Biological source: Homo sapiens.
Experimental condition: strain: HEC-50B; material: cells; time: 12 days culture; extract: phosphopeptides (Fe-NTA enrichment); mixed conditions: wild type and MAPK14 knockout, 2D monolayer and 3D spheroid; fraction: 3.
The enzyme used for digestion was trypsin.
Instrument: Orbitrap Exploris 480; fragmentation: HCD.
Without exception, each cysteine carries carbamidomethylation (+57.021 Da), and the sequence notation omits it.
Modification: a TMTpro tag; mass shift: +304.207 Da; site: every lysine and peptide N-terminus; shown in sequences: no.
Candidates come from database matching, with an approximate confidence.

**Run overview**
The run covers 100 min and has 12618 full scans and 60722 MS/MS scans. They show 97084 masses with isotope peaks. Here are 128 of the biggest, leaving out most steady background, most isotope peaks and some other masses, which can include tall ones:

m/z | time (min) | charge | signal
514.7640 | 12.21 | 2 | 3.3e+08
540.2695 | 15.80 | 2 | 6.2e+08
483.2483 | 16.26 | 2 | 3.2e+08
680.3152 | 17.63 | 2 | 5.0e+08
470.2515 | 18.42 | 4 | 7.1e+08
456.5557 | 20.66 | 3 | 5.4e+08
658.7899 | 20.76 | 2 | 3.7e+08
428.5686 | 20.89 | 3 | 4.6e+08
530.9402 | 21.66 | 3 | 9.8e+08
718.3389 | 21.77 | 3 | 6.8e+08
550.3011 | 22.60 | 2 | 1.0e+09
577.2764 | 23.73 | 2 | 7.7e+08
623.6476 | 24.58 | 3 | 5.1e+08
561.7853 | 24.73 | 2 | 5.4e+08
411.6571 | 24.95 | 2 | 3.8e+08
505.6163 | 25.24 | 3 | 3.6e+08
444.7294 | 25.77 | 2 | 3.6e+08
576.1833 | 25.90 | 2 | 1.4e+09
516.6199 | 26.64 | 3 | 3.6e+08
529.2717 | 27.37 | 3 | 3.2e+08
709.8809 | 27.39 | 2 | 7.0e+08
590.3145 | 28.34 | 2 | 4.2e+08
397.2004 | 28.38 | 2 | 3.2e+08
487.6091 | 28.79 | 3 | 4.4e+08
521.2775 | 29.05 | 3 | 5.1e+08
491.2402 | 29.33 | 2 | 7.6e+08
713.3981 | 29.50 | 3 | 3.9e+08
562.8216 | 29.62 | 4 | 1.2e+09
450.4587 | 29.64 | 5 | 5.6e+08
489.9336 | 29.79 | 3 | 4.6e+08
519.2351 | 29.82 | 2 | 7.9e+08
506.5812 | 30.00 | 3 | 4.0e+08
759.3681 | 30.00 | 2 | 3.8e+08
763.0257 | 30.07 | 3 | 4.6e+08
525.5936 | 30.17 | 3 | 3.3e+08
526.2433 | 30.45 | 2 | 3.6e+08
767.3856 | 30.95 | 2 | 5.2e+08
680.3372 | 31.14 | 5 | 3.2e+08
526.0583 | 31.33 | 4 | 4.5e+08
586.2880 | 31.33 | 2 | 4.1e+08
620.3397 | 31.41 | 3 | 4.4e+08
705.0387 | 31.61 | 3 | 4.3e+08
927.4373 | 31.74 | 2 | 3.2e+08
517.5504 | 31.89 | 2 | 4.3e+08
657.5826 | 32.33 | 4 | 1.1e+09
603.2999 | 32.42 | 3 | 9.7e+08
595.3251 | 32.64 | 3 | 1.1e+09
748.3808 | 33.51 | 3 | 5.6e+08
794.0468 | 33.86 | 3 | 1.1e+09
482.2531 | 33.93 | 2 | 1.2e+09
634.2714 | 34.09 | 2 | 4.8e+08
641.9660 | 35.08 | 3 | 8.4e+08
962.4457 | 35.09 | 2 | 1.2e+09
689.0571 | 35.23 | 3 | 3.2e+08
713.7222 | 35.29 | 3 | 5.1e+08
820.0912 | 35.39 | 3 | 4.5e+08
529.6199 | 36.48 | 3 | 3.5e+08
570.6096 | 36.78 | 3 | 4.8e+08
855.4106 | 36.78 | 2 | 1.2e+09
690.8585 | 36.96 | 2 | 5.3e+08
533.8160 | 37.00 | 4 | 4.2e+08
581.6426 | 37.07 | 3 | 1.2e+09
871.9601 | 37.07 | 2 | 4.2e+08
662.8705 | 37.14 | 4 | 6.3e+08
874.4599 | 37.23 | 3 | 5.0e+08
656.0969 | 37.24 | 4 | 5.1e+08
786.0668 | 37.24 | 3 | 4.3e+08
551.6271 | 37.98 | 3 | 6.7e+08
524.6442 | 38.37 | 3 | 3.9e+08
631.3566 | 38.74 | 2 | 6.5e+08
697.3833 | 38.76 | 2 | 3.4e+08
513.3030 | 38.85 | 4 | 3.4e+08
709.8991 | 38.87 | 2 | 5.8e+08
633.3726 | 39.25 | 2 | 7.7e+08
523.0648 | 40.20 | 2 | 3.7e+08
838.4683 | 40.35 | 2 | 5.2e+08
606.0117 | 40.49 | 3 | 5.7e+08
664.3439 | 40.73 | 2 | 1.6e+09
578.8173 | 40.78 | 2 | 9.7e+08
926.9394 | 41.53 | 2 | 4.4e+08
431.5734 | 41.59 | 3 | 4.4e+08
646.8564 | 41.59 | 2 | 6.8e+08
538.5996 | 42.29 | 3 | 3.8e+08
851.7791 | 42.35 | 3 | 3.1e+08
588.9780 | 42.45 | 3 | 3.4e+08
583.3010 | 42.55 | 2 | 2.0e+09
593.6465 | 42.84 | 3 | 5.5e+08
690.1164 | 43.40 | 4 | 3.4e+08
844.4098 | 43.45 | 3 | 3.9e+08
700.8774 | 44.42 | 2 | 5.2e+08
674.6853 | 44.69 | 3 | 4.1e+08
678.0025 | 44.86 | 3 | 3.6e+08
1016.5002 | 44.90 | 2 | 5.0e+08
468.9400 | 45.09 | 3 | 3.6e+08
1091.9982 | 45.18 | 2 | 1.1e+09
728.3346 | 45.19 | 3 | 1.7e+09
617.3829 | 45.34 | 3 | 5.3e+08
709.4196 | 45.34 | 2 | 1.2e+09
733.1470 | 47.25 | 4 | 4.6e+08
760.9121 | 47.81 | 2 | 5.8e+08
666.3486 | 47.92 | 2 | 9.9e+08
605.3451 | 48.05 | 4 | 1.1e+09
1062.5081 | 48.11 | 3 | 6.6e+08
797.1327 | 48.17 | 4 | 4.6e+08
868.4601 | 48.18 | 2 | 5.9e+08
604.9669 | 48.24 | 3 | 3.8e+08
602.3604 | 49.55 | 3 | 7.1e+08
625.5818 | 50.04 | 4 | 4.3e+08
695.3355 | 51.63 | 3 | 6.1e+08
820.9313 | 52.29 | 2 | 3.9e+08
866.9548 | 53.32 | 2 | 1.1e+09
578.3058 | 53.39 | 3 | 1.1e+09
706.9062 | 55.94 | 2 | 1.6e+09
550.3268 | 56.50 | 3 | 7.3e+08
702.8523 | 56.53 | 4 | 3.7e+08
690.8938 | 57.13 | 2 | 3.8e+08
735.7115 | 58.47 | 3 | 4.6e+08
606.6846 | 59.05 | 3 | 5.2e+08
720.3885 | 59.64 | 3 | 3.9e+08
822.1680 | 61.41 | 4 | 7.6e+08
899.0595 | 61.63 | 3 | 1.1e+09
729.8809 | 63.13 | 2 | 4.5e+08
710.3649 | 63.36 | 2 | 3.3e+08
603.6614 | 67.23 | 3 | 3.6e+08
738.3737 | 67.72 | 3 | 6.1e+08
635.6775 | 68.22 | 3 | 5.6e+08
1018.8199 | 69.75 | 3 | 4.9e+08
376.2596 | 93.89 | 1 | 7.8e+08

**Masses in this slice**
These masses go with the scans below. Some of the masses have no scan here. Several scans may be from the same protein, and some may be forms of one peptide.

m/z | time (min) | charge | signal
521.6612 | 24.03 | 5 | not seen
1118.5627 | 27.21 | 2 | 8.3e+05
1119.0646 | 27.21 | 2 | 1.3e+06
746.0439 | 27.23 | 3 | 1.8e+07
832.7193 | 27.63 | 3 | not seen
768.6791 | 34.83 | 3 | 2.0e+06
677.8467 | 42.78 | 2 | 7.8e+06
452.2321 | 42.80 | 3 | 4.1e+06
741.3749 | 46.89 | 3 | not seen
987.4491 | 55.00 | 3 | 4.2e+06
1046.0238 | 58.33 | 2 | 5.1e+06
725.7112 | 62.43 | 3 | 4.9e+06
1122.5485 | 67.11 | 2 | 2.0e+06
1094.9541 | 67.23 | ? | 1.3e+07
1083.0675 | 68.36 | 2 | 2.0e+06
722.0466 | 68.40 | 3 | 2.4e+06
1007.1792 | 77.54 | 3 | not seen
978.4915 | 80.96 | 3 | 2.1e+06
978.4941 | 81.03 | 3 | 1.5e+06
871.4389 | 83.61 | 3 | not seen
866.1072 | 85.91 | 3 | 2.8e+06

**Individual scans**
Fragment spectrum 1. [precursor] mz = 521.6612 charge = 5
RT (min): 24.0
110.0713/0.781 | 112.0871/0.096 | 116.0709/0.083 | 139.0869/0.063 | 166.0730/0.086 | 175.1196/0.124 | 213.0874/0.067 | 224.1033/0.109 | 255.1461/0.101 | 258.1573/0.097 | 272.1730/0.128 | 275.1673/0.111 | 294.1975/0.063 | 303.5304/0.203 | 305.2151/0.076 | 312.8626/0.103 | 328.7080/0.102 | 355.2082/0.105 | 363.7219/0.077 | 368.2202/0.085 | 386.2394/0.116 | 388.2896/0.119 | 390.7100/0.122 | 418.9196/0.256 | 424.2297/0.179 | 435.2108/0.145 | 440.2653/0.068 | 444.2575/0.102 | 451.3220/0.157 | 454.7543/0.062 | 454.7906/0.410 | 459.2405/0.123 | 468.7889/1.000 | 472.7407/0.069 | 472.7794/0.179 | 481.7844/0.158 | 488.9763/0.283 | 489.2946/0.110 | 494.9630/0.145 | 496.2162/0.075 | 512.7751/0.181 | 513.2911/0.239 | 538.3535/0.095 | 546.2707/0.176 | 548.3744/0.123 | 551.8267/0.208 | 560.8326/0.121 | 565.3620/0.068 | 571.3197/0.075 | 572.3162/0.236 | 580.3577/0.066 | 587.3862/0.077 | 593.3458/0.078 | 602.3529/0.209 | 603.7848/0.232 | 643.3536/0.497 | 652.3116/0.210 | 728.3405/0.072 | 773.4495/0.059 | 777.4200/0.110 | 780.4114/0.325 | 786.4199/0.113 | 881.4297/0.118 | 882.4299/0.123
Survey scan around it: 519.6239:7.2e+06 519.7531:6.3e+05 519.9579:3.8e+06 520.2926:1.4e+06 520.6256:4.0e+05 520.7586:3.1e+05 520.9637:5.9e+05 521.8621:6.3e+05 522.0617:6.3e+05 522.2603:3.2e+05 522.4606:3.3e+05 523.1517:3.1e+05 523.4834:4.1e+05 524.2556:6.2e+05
Assigned peaks:
- y1 +R, 175.1196
- y2 +P, 272.1730
- y4 +AT, 444.2575
- y5 +Q, 572.3162
- y6 +A, 643.3536
- y7 +H, 780.4114
- y7++, 390.7100
- y8++ +H, 459.2405
- y10++ +SS, 546.2707
- y11++ +D, 603.7848
- y12++ +P, 652.3116
- y12+++, 435.2108
- b3++ +QHR, 363.7219
- b4+++ +P, 275.1673
- b5++ +L, 468.7889
- b5+++, 312.8626
- b7++ +PS, 560.8326
- y2-NH3, 255.1461
- y3-H2O, 355.2082
- b7-H2O++, 551.8267
- b8-H3PO4++, 602.3529
- int(PD), 213.0874
- imm. H, 110.0713
- imm. R-NH3, 112.0871
- tag ion, 305.2151
Interpretation: QHRPLPST(ph)PDSSHHAQATPR
Match probability: 65%
Next best: QHRPLPS(ph)TPDSSHHAQATPR (35%)
Same sequence; the site is what is uncertain.
Source protein: Rho guanine nucleotide exchange factor 5 (ARHGEF5, Q12774)

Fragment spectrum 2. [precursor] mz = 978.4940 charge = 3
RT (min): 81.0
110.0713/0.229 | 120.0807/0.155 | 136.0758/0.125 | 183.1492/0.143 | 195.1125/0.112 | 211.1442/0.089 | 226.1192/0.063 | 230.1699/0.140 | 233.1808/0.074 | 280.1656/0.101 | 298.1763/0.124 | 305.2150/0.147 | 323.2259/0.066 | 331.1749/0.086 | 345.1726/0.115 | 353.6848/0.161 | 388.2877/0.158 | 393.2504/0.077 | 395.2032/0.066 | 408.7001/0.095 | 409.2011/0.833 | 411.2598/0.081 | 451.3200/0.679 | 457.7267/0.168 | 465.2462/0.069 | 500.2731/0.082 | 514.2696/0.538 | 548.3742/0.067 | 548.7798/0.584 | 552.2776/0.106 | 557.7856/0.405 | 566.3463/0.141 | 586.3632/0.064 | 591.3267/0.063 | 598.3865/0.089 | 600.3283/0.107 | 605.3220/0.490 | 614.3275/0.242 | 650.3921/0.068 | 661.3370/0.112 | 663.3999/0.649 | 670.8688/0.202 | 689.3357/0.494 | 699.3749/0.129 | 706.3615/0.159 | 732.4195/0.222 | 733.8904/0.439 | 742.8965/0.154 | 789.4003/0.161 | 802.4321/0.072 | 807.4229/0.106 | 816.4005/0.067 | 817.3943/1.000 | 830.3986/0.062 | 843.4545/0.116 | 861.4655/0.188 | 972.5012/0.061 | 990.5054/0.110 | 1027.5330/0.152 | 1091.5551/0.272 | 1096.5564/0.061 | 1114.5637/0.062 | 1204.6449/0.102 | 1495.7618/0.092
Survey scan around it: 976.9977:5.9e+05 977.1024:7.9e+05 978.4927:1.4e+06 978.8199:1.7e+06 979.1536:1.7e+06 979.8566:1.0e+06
Assigned peaks:
- y1 +K, 451.3200
- y2 +D, 566.3463
- y3 +P, 663.3999
- y4 +S(ph), 830.3986
- b1 +C, 465.2462
- b2 +S, 552.2776
- b3 +H, 689.3357
- b3++, 345.1726
- b4 +Q, 817.3943
- b4++, 409.2011
- b5++ +P, 457.7267
- b6 +I, 1027.5330
- b6++, 514.2696
- b7 +S, 1114.5637
- b7++, 557.7856
- b8++ +L, 614.3275
- b9++ +L, 670.8688
- b10++ +G, 699.3749
- b11++ +S, 742.8965
- y4-H3PO4, 732.4195
- y5-H3PO4, 861.4655
- y6-H3PO4, 990.5054
- y7-H3PO4, 1091.5551
- y8-H3PO4, 1204.6449
- y11-H3PO4, 1495.7618
- b7-H2O, 1096.5564
- b7-H2O++, 548.7798
- b8-H2O++, 605.3220
- b11-H2O++, 733.8904
- b12-H2O++, 807.4229
- a3, 661.3370
- a4, 789.4003
- int(PI-CO), 183.1492
- int(PI), 211.1442
- int(QP), 226.1192
- int(PIS-H2O), 280.1656
- int(PIS), 298.1763
- int(PISL), 411.2598
- imm. H, 110.0713
- imm. F, 120.0807
- tag ion, 305.2150
Interpretation: CSHQPISLLGSFLTEES(ph)PDK
Match probability: 99%
Source protein: Rho guanine nucleotide exchange factor 5 (ARHGEF5, Q12774) (or a close relative)

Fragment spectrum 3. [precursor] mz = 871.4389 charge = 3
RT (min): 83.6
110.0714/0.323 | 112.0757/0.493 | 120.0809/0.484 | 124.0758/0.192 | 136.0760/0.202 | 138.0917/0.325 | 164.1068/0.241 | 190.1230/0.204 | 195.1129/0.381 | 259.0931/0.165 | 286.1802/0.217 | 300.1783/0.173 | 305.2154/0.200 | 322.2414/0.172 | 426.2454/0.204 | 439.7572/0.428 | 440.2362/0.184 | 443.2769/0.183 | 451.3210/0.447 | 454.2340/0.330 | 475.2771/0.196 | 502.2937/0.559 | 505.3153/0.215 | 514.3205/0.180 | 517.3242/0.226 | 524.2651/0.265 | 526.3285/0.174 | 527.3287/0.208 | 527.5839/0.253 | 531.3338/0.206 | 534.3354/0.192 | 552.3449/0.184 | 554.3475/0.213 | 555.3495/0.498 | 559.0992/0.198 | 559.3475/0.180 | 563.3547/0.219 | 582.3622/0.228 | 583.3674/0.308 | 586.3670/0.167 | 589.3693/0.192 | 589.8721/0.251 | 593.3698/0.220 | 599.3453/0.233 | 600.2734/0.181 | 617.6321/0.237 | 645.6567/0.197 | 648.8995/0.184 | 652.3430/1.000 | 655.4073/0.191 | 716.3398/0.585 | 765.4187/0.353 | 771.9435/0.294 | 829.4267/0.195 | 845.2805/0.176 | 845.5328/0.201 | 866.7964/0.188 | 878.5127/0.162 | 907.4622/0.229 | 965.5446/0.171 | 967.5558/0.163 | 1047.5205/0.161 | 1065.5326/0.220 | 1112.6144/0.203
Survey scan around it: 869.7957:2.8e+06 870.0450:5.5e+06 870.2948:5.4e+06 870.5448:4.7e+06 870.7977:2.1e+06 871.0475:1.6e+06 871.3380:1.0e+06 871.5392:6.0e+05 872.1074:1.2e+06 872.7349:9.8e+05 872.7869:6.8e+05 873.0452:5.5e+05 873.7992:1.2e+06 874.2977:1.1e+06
Assigned peaks:
- y6, 716.3398
- y7 +I, 829.4267
- b3 +GAS(ph), 600.2734
- b6 +PPI, 907.4622
- b8 +SA, 1065.5326
- y4-CH4SO, 426.2454
- y6-CH4SO, 652.3430
- y8-CH4SO, 878.5127
- y9-CH4SO, 965.5446
- y10-CH4SO, 1112.6144
- b3-H3PO4, 502.2937
- b4-H3PO4, 599.3453
- b8-H3PO4, 967.5558
- b8-H2O, 1047.5205
- imm. F, 120.0809
- tag ion, 305.2154
Interpretation: GAS(ph)PPISAIEEFSIIPEAPM(ox)R
Match probability: 90%
Source protein: Rho guanine nucleotide exchange factor 5 (ARHGEF5, Q12774) (or a close relative)

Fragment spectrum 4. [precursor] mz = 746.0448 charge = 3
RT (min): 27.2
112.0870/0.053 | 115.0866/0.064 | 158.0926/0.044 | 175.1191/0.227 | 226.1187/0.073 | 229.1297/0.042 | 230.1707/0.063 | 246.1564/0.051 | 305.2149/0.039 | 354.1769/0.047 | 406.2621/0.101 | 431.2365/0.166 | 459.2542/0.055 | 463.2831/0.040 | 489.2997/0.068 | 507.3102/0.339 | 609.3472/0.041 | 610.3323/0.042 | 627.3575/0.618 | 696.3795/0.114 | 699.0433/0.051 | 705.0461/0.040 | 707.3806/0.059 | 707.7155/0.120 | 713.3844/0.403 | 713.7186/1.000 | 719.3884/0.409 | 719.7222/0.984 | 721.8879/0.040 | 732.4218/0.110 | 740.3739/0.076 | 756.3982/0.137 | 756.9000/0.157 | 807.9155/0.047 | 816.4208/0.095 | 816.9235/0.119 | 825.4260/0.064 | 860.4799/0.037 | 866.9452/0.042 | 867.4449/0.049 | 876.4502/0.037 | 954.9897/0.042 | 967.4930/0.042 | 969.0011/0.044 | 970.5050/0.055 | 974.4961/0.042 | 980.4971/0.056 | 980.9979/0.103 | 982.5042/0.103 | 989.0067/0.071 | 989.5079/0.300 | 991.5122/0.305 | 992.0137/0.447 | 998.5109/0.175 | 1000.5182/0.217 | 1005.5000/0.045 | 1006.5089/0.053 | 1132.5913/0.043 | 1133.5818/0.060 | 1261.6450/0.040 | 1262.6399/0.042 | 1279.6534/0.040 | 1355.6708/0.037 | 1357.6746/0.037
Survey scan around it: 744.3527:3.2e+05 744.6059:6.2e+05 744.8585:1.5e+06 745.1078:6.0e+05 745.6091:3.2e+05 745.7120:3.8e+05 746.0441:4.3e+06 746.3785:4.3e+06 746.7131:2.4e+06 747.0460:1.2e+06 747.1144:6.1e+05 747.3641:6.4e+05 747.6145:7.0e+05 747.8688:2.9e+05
Assigned peaks:
- y1 +R, 175.1191
- y2 +A, 246.1564
- y4 +GQ, 431.2365
- y6 +PV, 627.3575
- b1 +T, 406.2621
- b2 +T, 507.3102
- b4 +PQ, 732.4218
- b5 +Q, 860.4799
- b9, 1132.5913
- b12++ +PGR, 721.8879
- y1-NH3, 158.0926
- y2-NH3, 229.1297
- y6-NH3, 610.3323
- y7-H3PO4, 696.3795
- y17-H3PO4++, 816.4208
- y18-H3PO4++, 866.9452
- b2-H2O, 489.2997
- b13-H3PO4++, 756.3982
- p-H3PO4+++, 713.3844
- p-NH3+++, 740.3739
- int(PQQ), 354.1769
- imm. R-NH3, 112.0870
- tag ion, 305.2149
- p-H3PO4+++ isotope, 713.7186
- b13-H3PO4++ isotope, 756.9000
- y17-H3PO4++ isotope, 816.9235
- y18-H3PO4++ isotope, 867.4449
Interpretation: TTPQQGASGPGRS(ph)PVGQAR
Match probability: 99%
Source protein: Rho guanine nucleotide exchange factor 5 (ARHGEF5, Q12774)

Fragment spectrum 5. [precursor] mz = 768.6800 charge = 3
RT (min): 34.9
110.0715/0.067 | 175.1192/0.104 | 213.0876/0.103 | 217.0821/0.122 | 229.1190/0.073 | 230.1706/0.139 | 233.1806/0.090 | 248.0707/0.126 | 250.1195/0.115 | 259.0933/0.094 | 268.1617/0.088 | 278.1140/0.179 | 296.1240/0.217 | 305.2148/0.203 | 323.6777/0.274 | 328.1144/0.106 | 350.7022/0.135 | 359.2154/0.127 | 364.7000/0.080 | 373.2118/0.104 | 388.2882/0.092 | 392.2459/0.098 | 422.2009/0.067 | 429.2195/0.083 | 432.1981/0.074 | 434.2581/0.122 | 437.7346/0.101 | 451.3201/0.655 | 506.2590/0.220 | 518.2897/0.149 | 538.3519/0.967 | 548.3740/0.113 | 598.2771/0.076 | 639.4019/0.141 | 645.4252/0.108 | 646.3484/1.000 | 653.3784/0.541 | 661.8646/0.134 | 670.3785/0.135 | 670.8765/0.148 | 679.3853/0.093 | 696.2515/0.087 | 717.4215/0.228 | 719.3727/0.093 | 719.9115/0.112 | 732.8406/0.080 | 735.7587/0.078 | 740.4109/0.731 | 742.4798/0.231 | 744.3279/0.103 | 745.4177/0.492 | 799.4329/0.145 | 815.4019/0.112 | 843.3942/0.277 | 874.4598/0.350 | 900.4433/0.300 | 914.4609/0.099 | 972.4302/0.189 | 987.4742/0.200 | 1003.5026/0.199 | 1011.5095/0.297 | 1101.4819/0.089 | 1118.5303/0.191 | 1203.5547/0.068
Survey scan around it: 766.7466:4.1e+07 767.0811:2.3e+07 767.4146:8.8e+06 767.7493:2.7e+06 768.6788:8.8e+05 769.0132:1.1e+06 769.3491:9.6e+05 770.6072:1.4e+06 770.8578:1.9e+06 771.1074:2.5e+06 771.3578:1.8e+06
Assigned peaks:
- y1 +K, 451.3201
- y2 +S, 538.3519
- y3 +D, 653.3784
- y4 +S, 740.4109
- y5 +C, 900.4433
- y6 +S, 987.4742
- y8 +DT, 1203.5547
- b1 +S, 392.2459
- b4 +GS(ph)Q, 744.3279
- b5 +V, 843.3942
- b6 +E, 972.4302
- b7 +E, 1101.4819
- b3-H3PO4, 518.2897
- b4-H3PO4, 646.3484
- b5-H3PO4, 745.4177
- b6-H3PO4, 874.4598
- b7-H3PO4, 1003.5026
- b8-H3PO4, 1118.5303
- a5, 815.4019
- int(DT), 217.0821
- int(VE), 229.1190
- int(SC), 248.0707
- int(EE), 259.0933
- tag ion, 305.2148
Interpretation: SGS(ph)QVEEDTSCSDSK
Match probability: 95%
Source protein: 3',5'-cyclic-AMP phosphodiesterase 4D (PDE4D, Q08499)

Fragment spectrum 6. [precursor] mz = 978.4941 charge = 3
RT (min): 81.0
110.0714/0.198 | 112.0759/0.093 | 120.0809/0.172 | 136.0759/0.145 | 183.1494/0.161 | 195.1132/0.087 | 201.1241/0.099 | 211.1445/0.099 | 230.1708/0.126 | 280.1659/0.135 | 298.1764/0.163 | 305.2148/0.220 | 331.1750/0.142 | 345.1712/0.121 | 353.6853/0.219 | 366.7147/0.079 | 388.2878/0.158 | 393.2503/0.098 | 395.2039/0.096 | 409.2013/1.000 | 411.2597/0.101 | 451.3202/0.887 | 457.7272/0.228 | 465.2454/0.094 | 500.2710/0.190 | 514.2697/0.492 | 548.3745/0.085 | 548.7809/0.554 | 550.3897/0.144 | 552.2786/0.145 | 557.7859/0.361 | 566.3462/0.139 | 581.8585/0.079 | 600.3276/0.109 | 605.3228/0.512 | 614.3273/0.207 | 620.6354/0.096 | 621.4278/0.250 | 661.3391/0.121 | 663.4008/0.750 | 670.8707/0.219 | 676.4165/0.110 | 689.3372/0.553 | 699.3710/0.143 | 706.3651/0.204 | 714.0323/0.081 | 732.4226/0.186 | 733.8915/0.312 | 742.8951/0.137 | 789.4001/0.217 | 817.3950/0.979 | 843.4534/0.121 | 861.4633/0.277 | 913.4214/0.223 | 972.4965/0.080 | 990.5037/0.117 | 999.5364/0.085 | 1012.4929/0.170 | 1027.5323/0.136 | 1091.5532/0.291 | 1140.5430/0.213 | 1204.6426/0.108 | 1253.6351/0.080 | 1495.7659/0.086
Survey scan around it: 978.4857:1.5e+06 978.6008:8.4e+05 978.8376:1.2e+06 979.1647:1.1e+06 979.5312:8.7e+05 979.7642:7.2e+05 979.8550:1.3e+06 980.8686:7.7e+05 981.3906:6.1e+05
Same precursor as scan 2 and at about the same time. Shared peaks include that scan's b6++, b7++, b8++, b9++, b11++, y1, y2 and y3.
Assigned peaks:
- y1 +K, 451.3202
- y2 +D, 566.3462
- y3 +P, 663.4008
- b1 +C, 465.2454
- b2 +S, 552.2786
- b3 +H, 689.3372
- b3++, 345.1712
- b4 +Q, 817.3950
- b4++, 409.2013
- b5++ +P, 457.7272
- b6 +I, 1027.5323
- b6++, 514.2697
- b7++ +S, 557.7859
- b8++ +L, 614.3273
- b9++ +L, 670.8707
- b11++ +GS, 742.8951
- y4-H3PO4, 732.4226
- y4-H3PO4++, 366.7147
- y5-H3PO4, 861.4633
- y6-H3PO4, 990.5037
- y7-H3PO4, 1091.5532
- y8-H3PO4, 1204.6426
- y11-H3PO4, 1495.7659
- b7-H2O++, 548.7809
- b8-H2O++, 605.3228
- b11-H2O++, 733.8915
- a3, 661.3391
- a4, 789.4001
- a6, 999.5364
- p-H2O+++, 972.4965
- int(PI-CO), 183.1494
- int(IS), 201.1241
- int(PI), 211.1445
- int(PIS-H2O), 280.1659
- int(PIS), 298.1764
- int(PISL), 411.2597
- imm. H, 110.0714
- imm. F, 120.0809
- tag ion, 305.2148
Interpretation: CSHQPISLLGSFLTEES(ph)PDK
Match probability: 99%
Source protein: Rho guanine nucleotide exchange factor 5 (ARHGEF5, Q12774) (or a close relative)

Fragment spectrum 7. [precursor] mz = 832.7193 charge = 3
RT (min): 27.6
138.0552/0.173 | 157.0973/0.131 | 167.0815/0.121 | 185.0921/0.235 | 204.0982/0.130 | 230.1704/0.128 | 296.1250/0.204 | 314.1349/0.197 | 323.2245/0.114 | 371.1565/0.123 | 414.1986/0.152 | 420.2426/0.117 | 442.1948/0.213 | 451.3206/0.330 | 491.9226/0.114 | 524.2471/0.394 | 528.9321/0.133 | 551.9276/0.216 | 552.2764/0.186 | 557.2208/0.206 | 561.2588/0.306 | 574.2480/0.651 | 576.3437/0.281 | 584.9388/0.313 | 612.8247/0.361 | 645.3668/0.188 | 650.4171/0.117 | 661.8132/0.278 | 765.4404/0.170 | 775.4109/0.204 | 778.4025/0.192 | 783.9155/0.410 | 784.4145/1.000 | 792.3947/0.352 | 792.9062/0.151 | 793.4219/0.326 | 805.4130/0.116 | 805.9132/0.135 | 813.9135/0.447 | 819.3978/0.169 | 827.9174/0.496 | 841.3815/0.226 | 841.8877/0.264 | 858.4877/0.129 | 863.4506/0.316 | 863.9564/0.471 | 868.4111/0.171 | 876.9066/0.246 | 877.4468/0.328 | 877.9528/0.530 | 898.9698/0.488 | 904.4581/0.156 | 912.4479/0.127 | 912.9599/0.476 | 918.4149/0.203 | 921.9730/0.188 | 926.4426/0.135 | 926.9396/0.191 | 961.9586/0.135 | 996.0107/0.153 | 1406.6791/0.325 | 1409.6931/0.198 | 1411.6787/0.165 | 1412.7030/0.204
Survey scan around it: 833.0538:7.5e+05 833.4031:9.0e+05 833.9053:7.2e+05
Assigned peaks:
- y2 +AN, 204.0982
- y6, 574.2480
- b2 +RD, 576.3437
- b9++, 661.8132
- b13++, 841.3815
- b14++ +A, 876.9066
- b15++ +V, 926.4426
- b16++ +A, 961.9586
- y6-NH3, 557.2208
- y19-H2O++, 868.4111
- b3-H3PO4, 645.3668
- b5-H3PO4, 858.4877
- b9-H3PO4++, 612.8247
- b13-H3PO4++, 792.3947
- b14-H3PO4++, 827.9174
- b15-H3PO4++, 877.4468
- int(PSE-H2O), 296.1250
- int(PSE), 314.1349
- int(PSEG), 371.1565
- int(PSEGA), 442.1948
- b13++ isotope, 841.8877
- b15-H3PO4++ isotope, 877.9528
- b15++ isotope, 926.9396
Interpretation: RDS(ph)GRPPGDSSGQAVAPSEGAN
Match probability: 90%
Source protein: Rho guanine nucleotide exchange factor 5 (ARHGEF5, Q12774)

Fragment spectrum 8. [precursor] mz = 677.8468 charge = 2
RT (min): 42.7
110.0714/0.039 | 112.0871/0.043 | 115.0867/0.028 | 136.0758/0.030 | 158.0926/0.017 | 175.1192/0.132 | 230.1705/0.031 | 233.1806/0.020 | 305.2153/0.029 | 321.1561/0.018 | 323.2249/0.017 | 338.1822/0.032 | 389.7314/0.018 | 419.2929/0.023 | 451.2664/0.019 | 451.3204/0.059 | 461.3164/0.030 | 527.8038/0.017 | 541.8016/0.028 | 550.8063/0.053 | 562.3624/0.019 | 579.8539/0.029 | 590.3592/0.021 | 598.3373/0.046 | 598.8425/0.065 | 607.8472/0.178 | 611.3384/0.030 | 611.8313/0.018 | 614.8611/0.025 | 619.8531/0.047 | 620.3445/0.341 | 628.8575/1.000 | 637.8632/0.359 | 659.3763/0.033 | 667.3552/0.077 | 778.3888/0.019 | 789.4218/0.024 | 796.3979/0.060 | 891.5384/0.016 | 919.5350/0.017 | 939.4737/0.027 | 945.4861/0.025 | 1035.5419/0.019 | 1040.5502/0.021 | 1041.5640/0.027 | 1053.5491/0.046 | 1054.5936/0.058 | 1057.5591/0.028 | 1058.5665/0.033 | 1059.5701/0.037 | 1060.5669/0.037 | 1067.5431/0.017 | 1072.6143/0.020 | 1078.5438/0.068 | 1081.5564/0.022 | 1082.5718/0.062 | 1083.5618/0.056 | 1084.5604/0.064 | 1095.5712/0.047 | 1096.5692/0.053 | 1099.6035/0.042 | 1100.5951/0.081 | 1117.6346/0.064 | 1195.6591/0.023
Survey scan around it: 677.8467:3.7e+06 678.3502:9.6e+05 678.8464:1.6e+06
Assigned peaks:
- y1 +R, 175.1192
- y2 +Y, 338.1822
- y3 +L, 451.2664
- y4 +F, 598.3373
- b1 +R, 461.3164
- b2 +E, 590.3592
- y1-NH3, 158.0926
- y2-NH3, 321.1561
- y5-H3PO4, 667.3552
- y6-H3PO4, 796.3979
- b3-H3PO4, 659.3763
- b5-H3PO4, 919.5350
- b6-H3PO4++, 541.8016
- a2, 562.3624
- p-H3PO4++, 628.8575
- imm. R-NH3, 112.0871
- imm. Y, 136.0758
- tag ion, 305.2153
Interpretation: RES(ph)FLYR
Match probability: 99%
Source protein: 3',5'-cyclic-AMP phosphodiesterase 4D (PDE4D, Q08499) (or a close relative)

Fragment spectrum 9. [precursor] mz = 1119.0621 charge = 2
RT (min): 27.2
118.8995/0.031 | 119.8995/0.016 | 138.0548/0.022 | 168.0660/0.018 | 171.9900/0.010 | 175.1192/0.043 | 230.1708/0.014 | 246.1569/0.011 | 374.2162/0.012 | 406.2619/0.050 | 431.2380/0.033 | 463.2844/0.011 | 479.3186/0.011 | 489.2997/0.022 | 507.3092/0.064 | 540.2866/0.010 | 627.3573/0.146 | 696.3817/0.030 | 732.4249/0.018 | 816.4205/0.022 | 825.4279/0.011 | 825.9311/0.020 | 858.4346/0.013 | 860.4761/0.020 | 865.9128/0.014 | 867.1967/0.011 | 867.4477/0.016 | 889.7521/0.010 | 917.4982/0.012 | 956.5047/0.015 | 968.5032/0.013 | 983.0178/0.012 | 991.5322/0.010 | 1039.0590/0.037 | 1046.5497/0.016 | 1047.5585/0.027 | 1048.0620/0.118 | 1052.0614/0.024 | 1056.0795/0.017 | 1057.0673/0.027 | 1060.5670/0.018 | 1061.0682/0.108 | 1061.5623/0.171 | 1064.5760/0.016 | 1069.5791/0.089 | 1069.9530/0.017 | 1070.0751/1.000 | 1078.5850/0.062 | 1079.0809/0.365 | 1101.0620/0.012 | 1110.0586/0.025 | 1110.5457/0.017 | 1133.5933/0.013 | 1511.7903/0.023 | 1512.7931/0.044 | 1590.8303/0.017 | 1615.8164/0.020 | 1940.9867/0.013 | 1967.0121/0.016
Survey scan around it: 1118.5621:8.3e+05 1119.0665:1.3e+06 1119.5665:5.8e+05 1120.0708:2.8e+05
Assigned peaks:
- y1 +R, 175.1192
- y2 +A, 246.1569
- y3 +Q, 374.2162
- y4 +G, 431.2380
- y6 +PV, 627.3573
- b1 +T, 406.2619
- b2 +T, 507.3092
- b4 +PQ, 732.4249
- b5 +Q, 860.4761
- b6 +G, 917.4982
- y7-H3PO4, 696.3817
- y17-H3PO4++, 816.4205
- b2-H2O, 489.2997
- b13-H3PO4, 1511.7903
- a2, 479.3186
- p-H3PO4++, 1069.5791
- p-NH3++, 1110.0586
- p-H3PO4++ isotope, 1070.0751
- b13-H3PO4 isotope, 1512.7931
Interpretation: TTPQQGASGPGRS(ph)PVGQAR at M+1
Match probability: 85%
Next best: TTPQQGAS(ph)GPGRSPVGQAR at M+1 (10%)
Same sequence; the site is what is uncertain.
Source protein: Rho guanine nucleotide exchange factor 5 (ARHGEF5, Q12774)

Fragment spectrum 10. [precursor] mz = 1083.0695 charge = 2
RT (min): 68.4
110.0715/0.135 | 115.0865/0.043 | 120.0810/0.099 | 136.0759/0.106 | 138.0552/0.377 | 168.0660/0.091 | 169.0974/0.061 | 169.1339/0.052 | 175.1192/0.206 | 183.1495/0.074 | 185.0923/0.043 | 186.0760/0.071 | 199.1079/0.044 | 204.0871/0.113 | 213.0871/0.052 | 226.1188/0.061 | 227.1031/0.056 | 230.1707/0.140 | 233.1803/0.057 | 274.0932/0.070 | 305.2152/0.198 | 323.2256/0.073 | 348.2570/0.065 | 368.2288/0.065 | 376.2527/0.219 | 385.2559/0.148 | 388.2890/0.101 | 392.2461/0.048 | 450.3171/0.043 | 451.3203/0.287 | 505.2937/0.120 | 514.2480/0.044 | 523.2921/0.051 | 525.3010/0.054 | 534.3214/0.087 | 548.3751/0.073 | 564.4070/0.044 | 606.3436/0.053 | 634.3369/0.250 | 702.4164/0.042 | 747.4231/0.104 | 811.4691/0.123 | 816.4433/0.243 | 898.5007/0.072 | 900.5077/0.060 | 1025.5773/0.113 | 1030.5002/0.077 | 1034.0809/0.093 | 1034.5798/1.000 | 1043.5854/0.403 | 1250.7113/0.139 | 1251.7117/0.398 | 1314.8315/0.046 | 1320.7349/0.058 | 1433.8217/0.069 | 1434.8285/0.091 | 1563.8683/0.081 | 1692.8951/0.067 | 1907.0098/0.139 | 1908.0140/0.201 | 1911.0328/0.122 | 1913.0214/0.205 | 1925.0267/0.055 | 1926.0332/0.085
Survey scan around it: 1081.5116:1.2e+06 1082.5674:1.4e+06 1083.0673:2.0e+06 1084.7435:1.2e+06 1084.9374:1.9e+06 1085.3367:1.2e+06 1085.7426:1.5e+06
Assigned peaks:
- y1 +R, 175.1192
- y3 +PI, 385.2559
- y7, 811.4691
- y8 +S, 898.5007
- y12, 1250.7113
- b1 +A, 376.2527
- b2 +E, 505.2937
- b3 +E, 634.3369
- b4 +L, 747.4231
- y3-NH3, 368.2288
- b5-H3PO4, 816.4433
- a1, 348.2570
- a3, 606.3436
- tag ion, 305.2152
- y12 isotope, 1251.7117
Interpretation: AEELS(ph)PAALSPSLEPIR at M+1
Match probability: 99%
Source protein: Rho guanine nucleotide exchange factor 5 (ARHGEF5, Q12774)

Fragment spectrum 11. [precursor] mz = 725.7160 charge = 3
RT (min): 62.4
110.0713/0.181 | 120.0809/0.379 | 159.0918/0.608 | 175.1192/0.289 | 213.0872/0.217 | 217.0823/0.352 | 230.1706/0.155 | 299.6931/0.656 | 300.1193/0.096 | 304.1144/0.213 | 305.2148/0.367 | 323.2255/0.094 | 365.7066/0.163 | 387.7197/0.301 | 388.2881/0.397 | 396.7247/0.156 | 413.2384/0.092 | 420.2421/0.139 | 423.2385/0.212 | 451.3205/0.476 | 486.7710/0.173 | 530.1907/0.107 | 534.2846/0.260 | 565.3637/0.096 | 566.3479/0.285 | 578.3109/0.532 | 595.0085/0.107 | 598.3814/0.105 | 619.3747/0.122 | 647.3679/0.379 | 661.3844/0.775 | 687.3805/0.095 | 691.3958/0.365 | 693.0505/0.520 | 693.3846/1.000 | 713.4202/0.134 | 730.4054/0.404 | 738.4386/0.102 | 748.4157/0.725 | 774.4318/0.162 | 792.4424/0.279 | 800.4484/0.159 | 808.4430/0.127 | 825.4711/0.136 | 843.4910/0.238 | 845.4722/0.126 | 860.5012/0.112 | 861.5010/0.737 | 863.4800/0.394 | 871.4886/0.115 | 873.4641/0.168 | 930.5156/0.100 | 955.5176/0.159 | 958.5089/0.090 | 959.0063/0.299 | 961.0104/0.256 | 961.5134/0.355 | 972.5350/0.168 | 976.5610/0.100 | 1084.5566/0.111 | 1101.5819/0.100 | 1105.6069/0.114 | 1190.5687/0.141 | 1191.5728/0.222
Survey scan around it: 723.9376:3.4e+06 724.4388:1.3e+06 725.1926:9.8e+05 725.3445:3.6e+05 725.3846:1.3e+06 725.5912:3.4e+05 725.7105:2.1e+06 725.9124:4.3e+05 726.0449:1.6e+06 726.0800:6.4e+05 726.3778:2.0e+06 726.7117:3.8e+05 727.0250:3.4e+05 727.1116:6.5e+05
Assigned peaks:
- y1 +R, 175.1192
- y5, 598.3814
- y5++, 299.6931
- b3 +SGE, 578.3109
- b4 +L, 691.3958
- b5 +T, 792.4424
- b6 +A, 863.4800
- b7 +L, 976.5610
- b8 +E, 1105.6069
- y7-H3PO4, 738.4386
- y8-H3PO4, 825.4711
- y8-H3PO4++, 413.2384
- y9-H3PO4, 972.5350
- y9-H3PO4++, 486.7710
- y10-H3PO4, 1101.5819
- b5-H2O, 774.4318
- b6-H2O, 845.4722
- p-H3PO4+++, 693.0505
- imm. F, 120.0809
- tag ion, 305.2148
- p-H3PO4+++ isotope, 693.3846
Interpretation: SGELTALEFSAS(ph)PGLRR
Match probability: 85%
Next best: SGELTALEFS(ph)ASPGLRR (5%)
Same sequence; the site is what is uncertain.
Source protein: Rho guanine nucleotide exchange factor 5 (ARHGEF5, Q12774)

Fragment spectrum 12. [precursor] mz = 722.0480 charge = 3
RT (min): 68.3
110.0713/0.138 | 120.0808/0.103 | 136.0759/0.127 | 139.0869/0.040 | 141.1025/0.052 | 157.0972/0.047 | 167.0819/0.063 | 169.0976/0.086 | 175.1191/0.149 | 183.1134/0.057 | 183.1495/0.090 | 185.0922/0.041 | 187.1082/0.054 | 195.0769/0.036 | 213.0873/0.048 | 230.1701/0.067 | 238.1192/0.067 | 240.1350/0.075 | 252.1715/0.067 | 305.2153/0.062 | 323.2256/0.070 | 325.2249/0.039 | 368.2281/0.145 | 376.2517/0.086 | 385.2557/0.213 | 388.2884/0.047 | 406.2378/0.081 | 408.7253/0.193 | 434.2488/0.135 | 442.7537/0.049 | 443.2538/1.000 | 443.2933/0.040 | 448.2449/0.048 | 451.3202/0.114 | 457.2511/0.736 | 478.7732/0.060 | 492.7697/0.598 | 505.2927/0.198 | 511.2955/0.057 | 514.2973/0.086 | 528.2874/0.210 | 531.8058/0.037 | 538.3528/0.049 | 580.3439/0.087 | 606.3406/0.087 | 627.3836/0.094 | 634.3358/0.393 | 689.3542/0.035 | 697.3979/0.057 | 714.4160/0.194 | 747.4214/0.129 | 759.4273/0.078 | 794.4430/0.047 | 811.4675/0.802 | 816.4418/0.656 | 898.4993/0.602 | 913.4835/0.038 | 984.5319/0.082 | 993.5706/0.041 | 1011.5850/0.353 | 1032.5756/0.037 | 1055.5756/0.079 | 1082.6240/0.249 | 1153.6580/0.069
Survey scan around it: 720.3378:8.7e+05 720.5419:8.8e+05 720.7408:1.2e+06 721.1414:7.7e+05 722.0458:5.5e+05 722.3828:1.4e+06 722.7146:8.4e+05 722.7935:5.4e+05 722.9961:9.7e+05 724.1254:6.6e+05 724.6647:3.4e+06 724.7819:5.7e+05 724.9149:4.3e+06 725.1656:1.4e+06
Assigned peaks:
- y1 +R, 175.1191
- y3 +PI, 385.2557
- y4 +E, 514.2973
- y5 +L, 627.3836
- y6 +S, 714.4160
- y7 +P, 811.4675
- y7++, 406.2378
- y8 +S, 898.4993
- y9 +L, 1011.5850
- y10 +A, 1082.6240
- y11 +A, 1153.6580
- b1 +A, 376.2517
- b2 +E, 505.2927
- b3 +E, 634.3358
- b4 +L, 747.4214
- y3-NH3, 368.2281
- y7-NH3, 794.4430
- y9-H2O, 993.5706
- b5-H3PO4, 816.4418
- b7-H3PO4, 984.5319
- b8-H3PO4, 1055.5756
- a3, 606.3406
- int(PA-CO), 141.1025
- int(SP-CO), 157.0972
- int(SP-H2O), 167.0819
- int(PA), 169.0976
- int(SP), 185.0922
- int(PAA), 240.1350
- tag ion, 305.2153
Interpretation: AEELS(ph)PAALSPSLEPIR
Match probability: 99%
Source protein: Rho guanine nucleotide exchange factor 5 (ARHGEF5, Q12774)

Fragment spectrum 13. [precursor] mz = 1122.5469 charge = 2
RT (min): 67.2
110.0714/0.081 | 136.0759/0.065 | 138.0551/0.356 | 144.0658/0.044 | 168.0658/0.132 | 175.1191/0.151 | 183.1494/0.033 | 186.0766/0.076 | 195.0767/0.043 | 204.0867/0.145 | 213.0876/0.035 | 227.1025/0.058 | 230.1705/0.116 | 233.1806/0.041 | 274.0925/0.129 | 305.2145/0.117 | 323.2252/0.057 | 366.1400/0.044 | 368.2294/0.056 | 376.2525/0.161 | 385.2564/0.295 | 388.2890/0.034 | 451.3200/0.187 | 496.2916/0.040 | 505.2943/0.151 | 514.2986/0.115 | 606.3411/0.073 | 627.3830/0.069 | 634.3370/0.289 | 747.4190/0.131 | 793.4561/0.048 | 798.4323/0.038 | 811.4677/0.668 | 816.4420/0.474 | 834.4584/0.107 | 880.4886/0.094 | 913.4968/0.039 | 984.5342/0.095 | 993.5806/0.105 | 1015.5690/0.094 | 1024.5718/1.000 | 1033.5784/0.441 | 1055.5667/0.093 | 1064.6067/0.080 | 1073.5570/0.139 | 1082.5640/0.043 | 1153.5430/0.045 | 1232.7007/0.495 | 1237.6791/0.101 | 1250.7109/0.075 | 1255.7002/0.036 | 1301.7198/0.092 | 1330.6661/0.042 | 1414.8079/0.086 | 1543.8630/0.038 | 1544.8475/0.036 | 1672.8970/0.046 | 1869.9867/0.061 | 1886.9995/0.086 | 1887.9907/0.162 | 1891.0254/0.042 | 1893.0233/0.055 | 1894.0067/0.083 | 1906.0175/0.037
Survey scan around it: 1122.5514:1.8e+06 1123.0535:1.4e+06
Compared with scan 12, this peptide measures about 79.96 Da heavier. Shared peaks include scan 12's b2, b3, b4, y1, y3, y4, y5 and y7.
Assigned peaks:
- y1 +R, 175.1191
- y3 +PI, 385.2564
- y4 +E, 514.2986
- y5 +L, 627.3830
- y7 +PS, 811.4677
- y12, 1330.6661
- b1 +A, 376.2525
- b2 +E, 505.2943
- b3 +E, 634.3370
- b4 +L, 747.4190
- b8, 1153.5430
- y3-NH3, 368.2294
- y4-H2O, 496.2916
- y7-H2O, 793.4561
- y8-H3PO4, 880.4886
- y9-H3PO4, 993.5806
- y10-H3PO4, 1064.6067
- y12-H3PO4, 1232.7007
- b5-H3PO4, 816.4420
- b6-H3PO4, 913.4968
- b7-H3PO4, 984.5342
- b8-H3PO4, 1055.5667
- a3, 606.3411
- p-H3PO4++, 1073.5570
- int(EP), 227.1025
- tag ion, 305.2145
Interpretation: AEELS(ph)PAALS(ph)PSLEPIR
Match probability: 98%
Source protein: Rho guanine nucleotide exchange factor 5 (ARHGEF5, Q12774)

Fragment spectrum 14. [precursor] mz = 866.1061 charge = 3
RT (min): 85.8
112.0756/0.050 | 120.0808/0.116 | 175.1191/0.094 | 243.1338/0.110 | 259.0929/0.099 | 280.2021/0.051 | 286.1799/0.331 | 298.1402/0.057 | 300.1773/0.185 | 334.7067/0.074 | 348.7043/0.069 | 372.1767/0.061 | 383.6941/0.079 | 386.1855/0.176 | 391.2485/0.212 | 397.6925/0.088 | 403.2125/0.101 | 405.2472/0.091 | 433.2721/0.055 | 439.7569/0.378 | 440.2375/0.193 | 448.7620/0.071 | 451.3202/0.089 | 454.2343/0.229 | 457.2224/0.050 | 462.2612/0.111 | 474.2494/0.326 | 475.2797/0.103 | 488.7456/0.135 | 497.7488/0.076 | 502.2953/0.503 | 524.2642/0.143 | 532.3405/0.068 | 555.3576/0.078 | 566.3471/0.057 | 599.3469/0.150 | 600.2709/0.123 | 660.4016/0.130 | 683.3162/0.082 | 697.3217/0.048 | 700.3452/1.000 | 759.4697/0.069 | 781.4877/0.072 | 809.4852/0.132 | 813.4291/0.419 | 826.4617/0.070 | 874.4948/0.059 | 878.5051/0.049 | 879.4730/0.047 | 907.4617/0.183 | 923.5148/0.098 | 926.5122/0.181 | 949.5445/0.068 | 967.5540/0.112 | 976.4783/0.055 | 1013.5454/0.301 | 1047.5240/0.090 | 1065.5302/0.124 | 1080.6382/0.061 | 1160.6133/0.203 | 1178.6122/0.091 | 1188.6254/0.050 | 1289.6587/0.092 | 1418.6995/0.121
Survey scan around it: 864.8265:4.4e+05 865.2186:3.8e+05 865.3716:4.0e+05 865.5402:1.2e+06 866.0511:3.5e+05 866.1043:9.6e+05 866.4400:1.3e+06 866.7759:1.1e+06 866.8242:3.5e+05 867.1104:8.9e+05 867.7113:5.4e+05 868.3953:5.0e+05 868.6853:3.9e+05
Relative to scan 3, the neutral mass is about 16.00 Da lighter. The peaks in common include that scan's b3, b6 and b8. Moved by the same mass: that scan's y6 to 700.3452, y7 to 813.4291.
Assigned peaks:
- y1 +R, 175.1191
- y3 +PM, 403.2125
- y4 +A, 474.2494
- y6 +PE, 700.3452
- y7 +I, 813.4291
- y8 +I, 926.5122
- y9 +S, 1013.5454
- y10 +F, 1160.6133
- y11 +E, 1289.6587
- y12 +E, 1418.6995
- b2 +GA, 433.2721
- b3 +S(ph), 600.2709
- b4 +P, 697.3217
- b6 +PI, 907.4617
- b8 +SA, 1065.5302
- b9 +I, 1178.6122
- y3-NH3, 386.1855
- y4-NH3, 457.2224
- y6-NH3, 683.3162
- b3-H3PO4, 502.2953
- b4-H3PO4, 599.3469
- b6-H3PO4, 809.4852
- b7-H2O, 976.4783
- b8-H3PO4, 967.5540
- b8-H2O, 1047.5240
- b9-H3PO4, 1080.6382
- int(IE), 243.1338
- int(EE), 259.0929
- int(PEA), 298.1402
- int(IEE), 372.1767
- imm. F, 120.0808
Interpretation: GAS(ph)PPISAIEEFSIIPEAPMR
Match probability: 99%
Source protein: Rho guanine nucleotide exchange factor 5 (ARHGEF5, Q12774) (or a close relative)

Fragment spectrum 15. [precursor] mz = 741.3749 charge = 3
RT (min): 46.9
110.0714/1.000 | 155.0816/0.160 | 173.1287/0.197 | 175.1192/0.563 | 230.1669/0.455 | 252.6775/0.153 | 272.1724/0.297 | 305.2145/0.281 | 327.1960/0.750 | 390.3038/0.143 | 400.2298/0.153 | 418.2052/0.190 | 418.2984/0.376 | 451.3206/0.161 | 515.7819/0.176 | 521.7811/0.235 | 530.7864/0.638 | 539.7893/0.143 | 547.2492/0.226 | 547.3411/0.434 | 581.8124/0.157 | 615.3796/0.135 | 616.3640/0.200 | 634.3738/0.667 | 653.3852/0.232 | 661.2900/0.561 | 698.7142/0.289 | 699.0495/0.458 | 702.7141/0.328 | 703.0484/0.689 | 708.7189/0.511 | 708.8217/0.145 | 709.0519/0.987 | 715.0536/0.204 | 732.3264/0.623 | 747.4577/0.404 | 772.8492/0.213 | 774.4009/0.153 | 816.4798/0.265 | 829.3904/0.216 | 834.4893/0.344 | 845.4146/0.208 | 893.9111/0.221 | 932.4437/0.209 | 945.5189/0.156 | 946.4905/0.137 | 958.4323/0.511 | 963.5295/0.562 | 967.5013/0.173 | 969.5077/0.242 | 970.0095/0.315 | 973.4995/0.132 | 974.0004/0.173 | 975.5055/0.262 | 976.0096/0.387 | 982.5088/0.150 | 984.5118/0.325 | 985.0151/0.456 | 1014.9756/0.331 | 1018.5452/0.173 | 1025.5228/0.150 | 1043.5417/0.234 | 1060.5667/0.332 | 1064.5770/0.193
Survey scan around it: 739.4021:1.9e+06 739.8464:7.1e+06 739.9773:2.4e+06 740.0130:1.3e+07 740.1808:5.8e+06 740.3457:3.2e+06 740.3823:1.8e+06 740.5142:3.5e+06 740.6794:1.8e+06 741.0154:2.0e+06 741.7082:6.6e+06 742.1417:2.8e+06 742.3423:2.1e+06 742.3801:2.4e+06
Assigned peaks:
- y1 +R, 175.1192
- y2 +P, 272.1724
- y3 +Q, 400.2298
- y5 +PR, 653.3852
- y5++, 327.1960
- b1 +L, 418.2984
- b2 +E, 547.3411
- b3 +S, 634.3738
- b4 +L, 747.4577
- b5 +S, 834.4893
- b6 +E, 963.5295
- b7 +T, 1064.5770
- y10-H3PO4, 1060.5667
- y10-H3PO4++, 530.7864
- y15-H2O++, 829.3904
- y16-H2O++, 893.9111
- b3-H2O, 616.3640
- b5-H2O, 816.4798
- b6-H2O, 945.5189
- a1, 390.3038
- p-H3PO4+++, 708.7189
- tag ion, 305.2145
- p-H3PO4+++ isotope, 709.0519
Interpretation: LESLSETPGPSS(ph)PRQPR
Match probability: 95%
Source protein: Rho guanine nucleotide exchange factor 5 (ARHGEF5, Q12774)

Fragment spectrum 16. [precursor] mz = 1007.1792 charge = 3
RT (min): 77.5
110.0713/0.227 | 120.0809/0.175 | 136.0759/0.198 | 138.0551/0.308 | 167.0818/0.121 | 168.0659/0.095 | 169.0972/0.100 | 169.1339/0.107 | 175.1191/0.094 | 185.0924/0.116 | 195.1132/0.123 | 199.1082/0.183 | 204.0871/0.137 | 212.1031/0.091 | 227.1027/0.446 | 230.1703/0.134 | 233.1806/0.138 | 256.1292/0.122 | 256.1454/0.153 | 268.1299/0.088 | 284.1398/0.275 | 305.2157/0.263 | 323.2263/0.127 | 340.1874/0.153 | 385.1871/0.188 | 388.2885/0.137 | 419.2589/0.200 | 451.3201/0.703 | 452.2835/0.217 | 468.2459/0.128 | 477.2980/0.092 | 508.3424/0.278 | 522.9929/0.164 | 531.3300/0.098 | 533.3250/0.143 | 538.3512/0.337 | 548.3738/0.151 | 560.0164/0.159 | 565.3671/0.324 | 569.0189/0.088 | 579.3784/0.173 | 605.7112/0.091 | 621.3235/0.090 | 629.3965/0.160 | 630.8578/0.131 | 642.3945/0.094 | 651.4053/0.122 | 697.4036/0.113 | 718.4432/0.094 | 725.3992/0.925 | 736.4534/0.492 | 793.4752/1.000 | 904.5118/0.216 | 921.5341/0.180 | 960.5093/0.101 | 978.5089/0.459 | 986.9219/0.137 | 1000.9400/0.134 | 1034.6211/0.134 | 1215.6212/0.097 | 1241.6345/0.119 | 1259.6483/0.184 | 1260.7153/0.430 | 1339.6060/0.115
Assigned peaks:
- y1 +K, 451.3201
- y2 +S, 538.3512
- y4 +PT, 736.4534
- y5 +G, 793.4752
- y6 +Q, 921.5341
- y7 +L, 1034.6211
- y9 +PE, 1260.7153
- y9++, 630.8578
- b1 +F, 452.2835
- b2 +L, 565.3671
- b3 +C, 725.3992
- y4-H2O, 718.4432
- y6-NH3, 904.5118
- b6-H3PO4, 978.5089
- a3, 697.4036
- int(PS-H2O), 167.0818
- int(PS), 185.0924
- int(PT), 199.1082
- int(PE), 227.1027
- int(GPT), 256.1292
- int(PW-CO), 256.1454
- int(PW), 284.1398
- int(PEL), 340.1874
- int(TPW), 385.1871
- int(PELQ), 468.2459
- imm. F, 120.0809
- tag ion, 305.2157
Interpretation: FLCPSS(ph)PTTPWTPELQGPTSK
Match probability: 60%
Next best: FLCPS(ph)SPTTPWTPELQGPTSK (25%); FLCPSSPTT(ph)PWTPELQGPTSK (10%)
Same sequence; the site is what is uncertain.
Source protein: Rho guanine nucleotide exchange factor 5 (ARHGEF5, Q12774)

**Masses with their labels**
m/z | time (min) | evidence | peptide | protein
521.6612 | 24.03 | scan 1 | QHRPLPST(ph)PDSSHHAQATPR (site uncertain) | ARHGEF5
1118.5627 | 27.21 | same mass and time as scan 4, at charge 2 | TTPQQGASGPGRS(ph)PVGQAR | ARHGEF5
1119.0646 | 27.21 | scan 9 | TTPQQGASGPGRS(ph)PVGQAR at M+1 (site uncertain) | ARHGEF5
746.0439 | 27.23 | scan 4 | TTPQQGASGPGRS(ph)PVGQAR | ARHGEF5
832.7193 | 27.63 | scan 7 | RDS(ph)GRPPGDSSGQAVAPSEGAN | ARHGEF5
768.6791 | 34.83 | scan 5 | SGS(ph)QVEEDTSCSDSK | PDE4D
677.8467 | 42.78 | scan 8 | RES(ph)FLYR | PDE4D (or a close relative)
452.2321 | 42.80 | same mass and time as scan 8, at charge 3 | RES(ph)FLYR | PDE4D (or a close relative)
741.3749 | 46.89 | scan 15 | LESLSETPGPSS(ph)PRQPR | ARHGEF5
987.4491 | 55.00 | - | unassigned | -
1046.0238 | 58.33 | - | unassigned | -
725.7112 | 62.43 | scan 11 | SGELTALEFSAS(ph)PGLRR (site uncertain) | ARHGEF5
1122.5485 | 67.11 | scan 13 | AEELS(ph)PAALS(ph)PSLEPIR | ARHGEF5
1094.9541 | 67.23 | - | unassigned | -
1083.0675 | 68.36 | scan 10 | AEELS(ph)PAALSPSLEPIR at M+1 | ARHGEF5
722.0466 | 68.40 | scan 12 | AEELS(ph)PAALSPSLEPIR | ARHGEF5
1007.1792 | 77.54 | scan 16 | FLCPSS(ph)PTTPWTPELQGPTSK (site uncertain) | ARHGEF5
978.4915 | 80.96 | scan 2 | CSHQPISLLGSFLTEES(ph)PDK | ARHGEF5 (or a close relative)
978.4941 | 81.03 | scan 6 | CSHQPISLLGSFLTEES(ph)PDK | ARHGEF5 (or a close relative)
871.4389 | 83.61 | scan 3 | GAS(ph)PPISAIEEFSIIPEAPM(ox)R | ARHGEF5 (or a close relative)
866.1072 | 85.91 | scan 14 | GAS(ph)PPISAIEEFSIIPEAPMR | ARHGEF5 (or a close relative)

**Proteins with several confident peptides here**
- Scans 1, 2, 3, 4, 6, 7, 9, 10, 11, 12, 13, 14, 15 and 16: 9 peptides of Rho guanine nucleotide exchange factor 5 (ARHGEF5, Q12774). These scans cover residues 9-29, 441-477, 787-806, 931-951, 971-989, 1009-1030, 1115-1131 and 1394-1410 of its 1597 residues. 2 of the peptides could also come from a close relative.
- Scans 5 and 8: 2 peptides of 3',5'-cyclic-AMP phosphodiesterase 4D (PDE4D, Q08499). These scans cover residues 188-194 and 752-766 of its 809 residues. 1 of the peptides could also come from a close relative.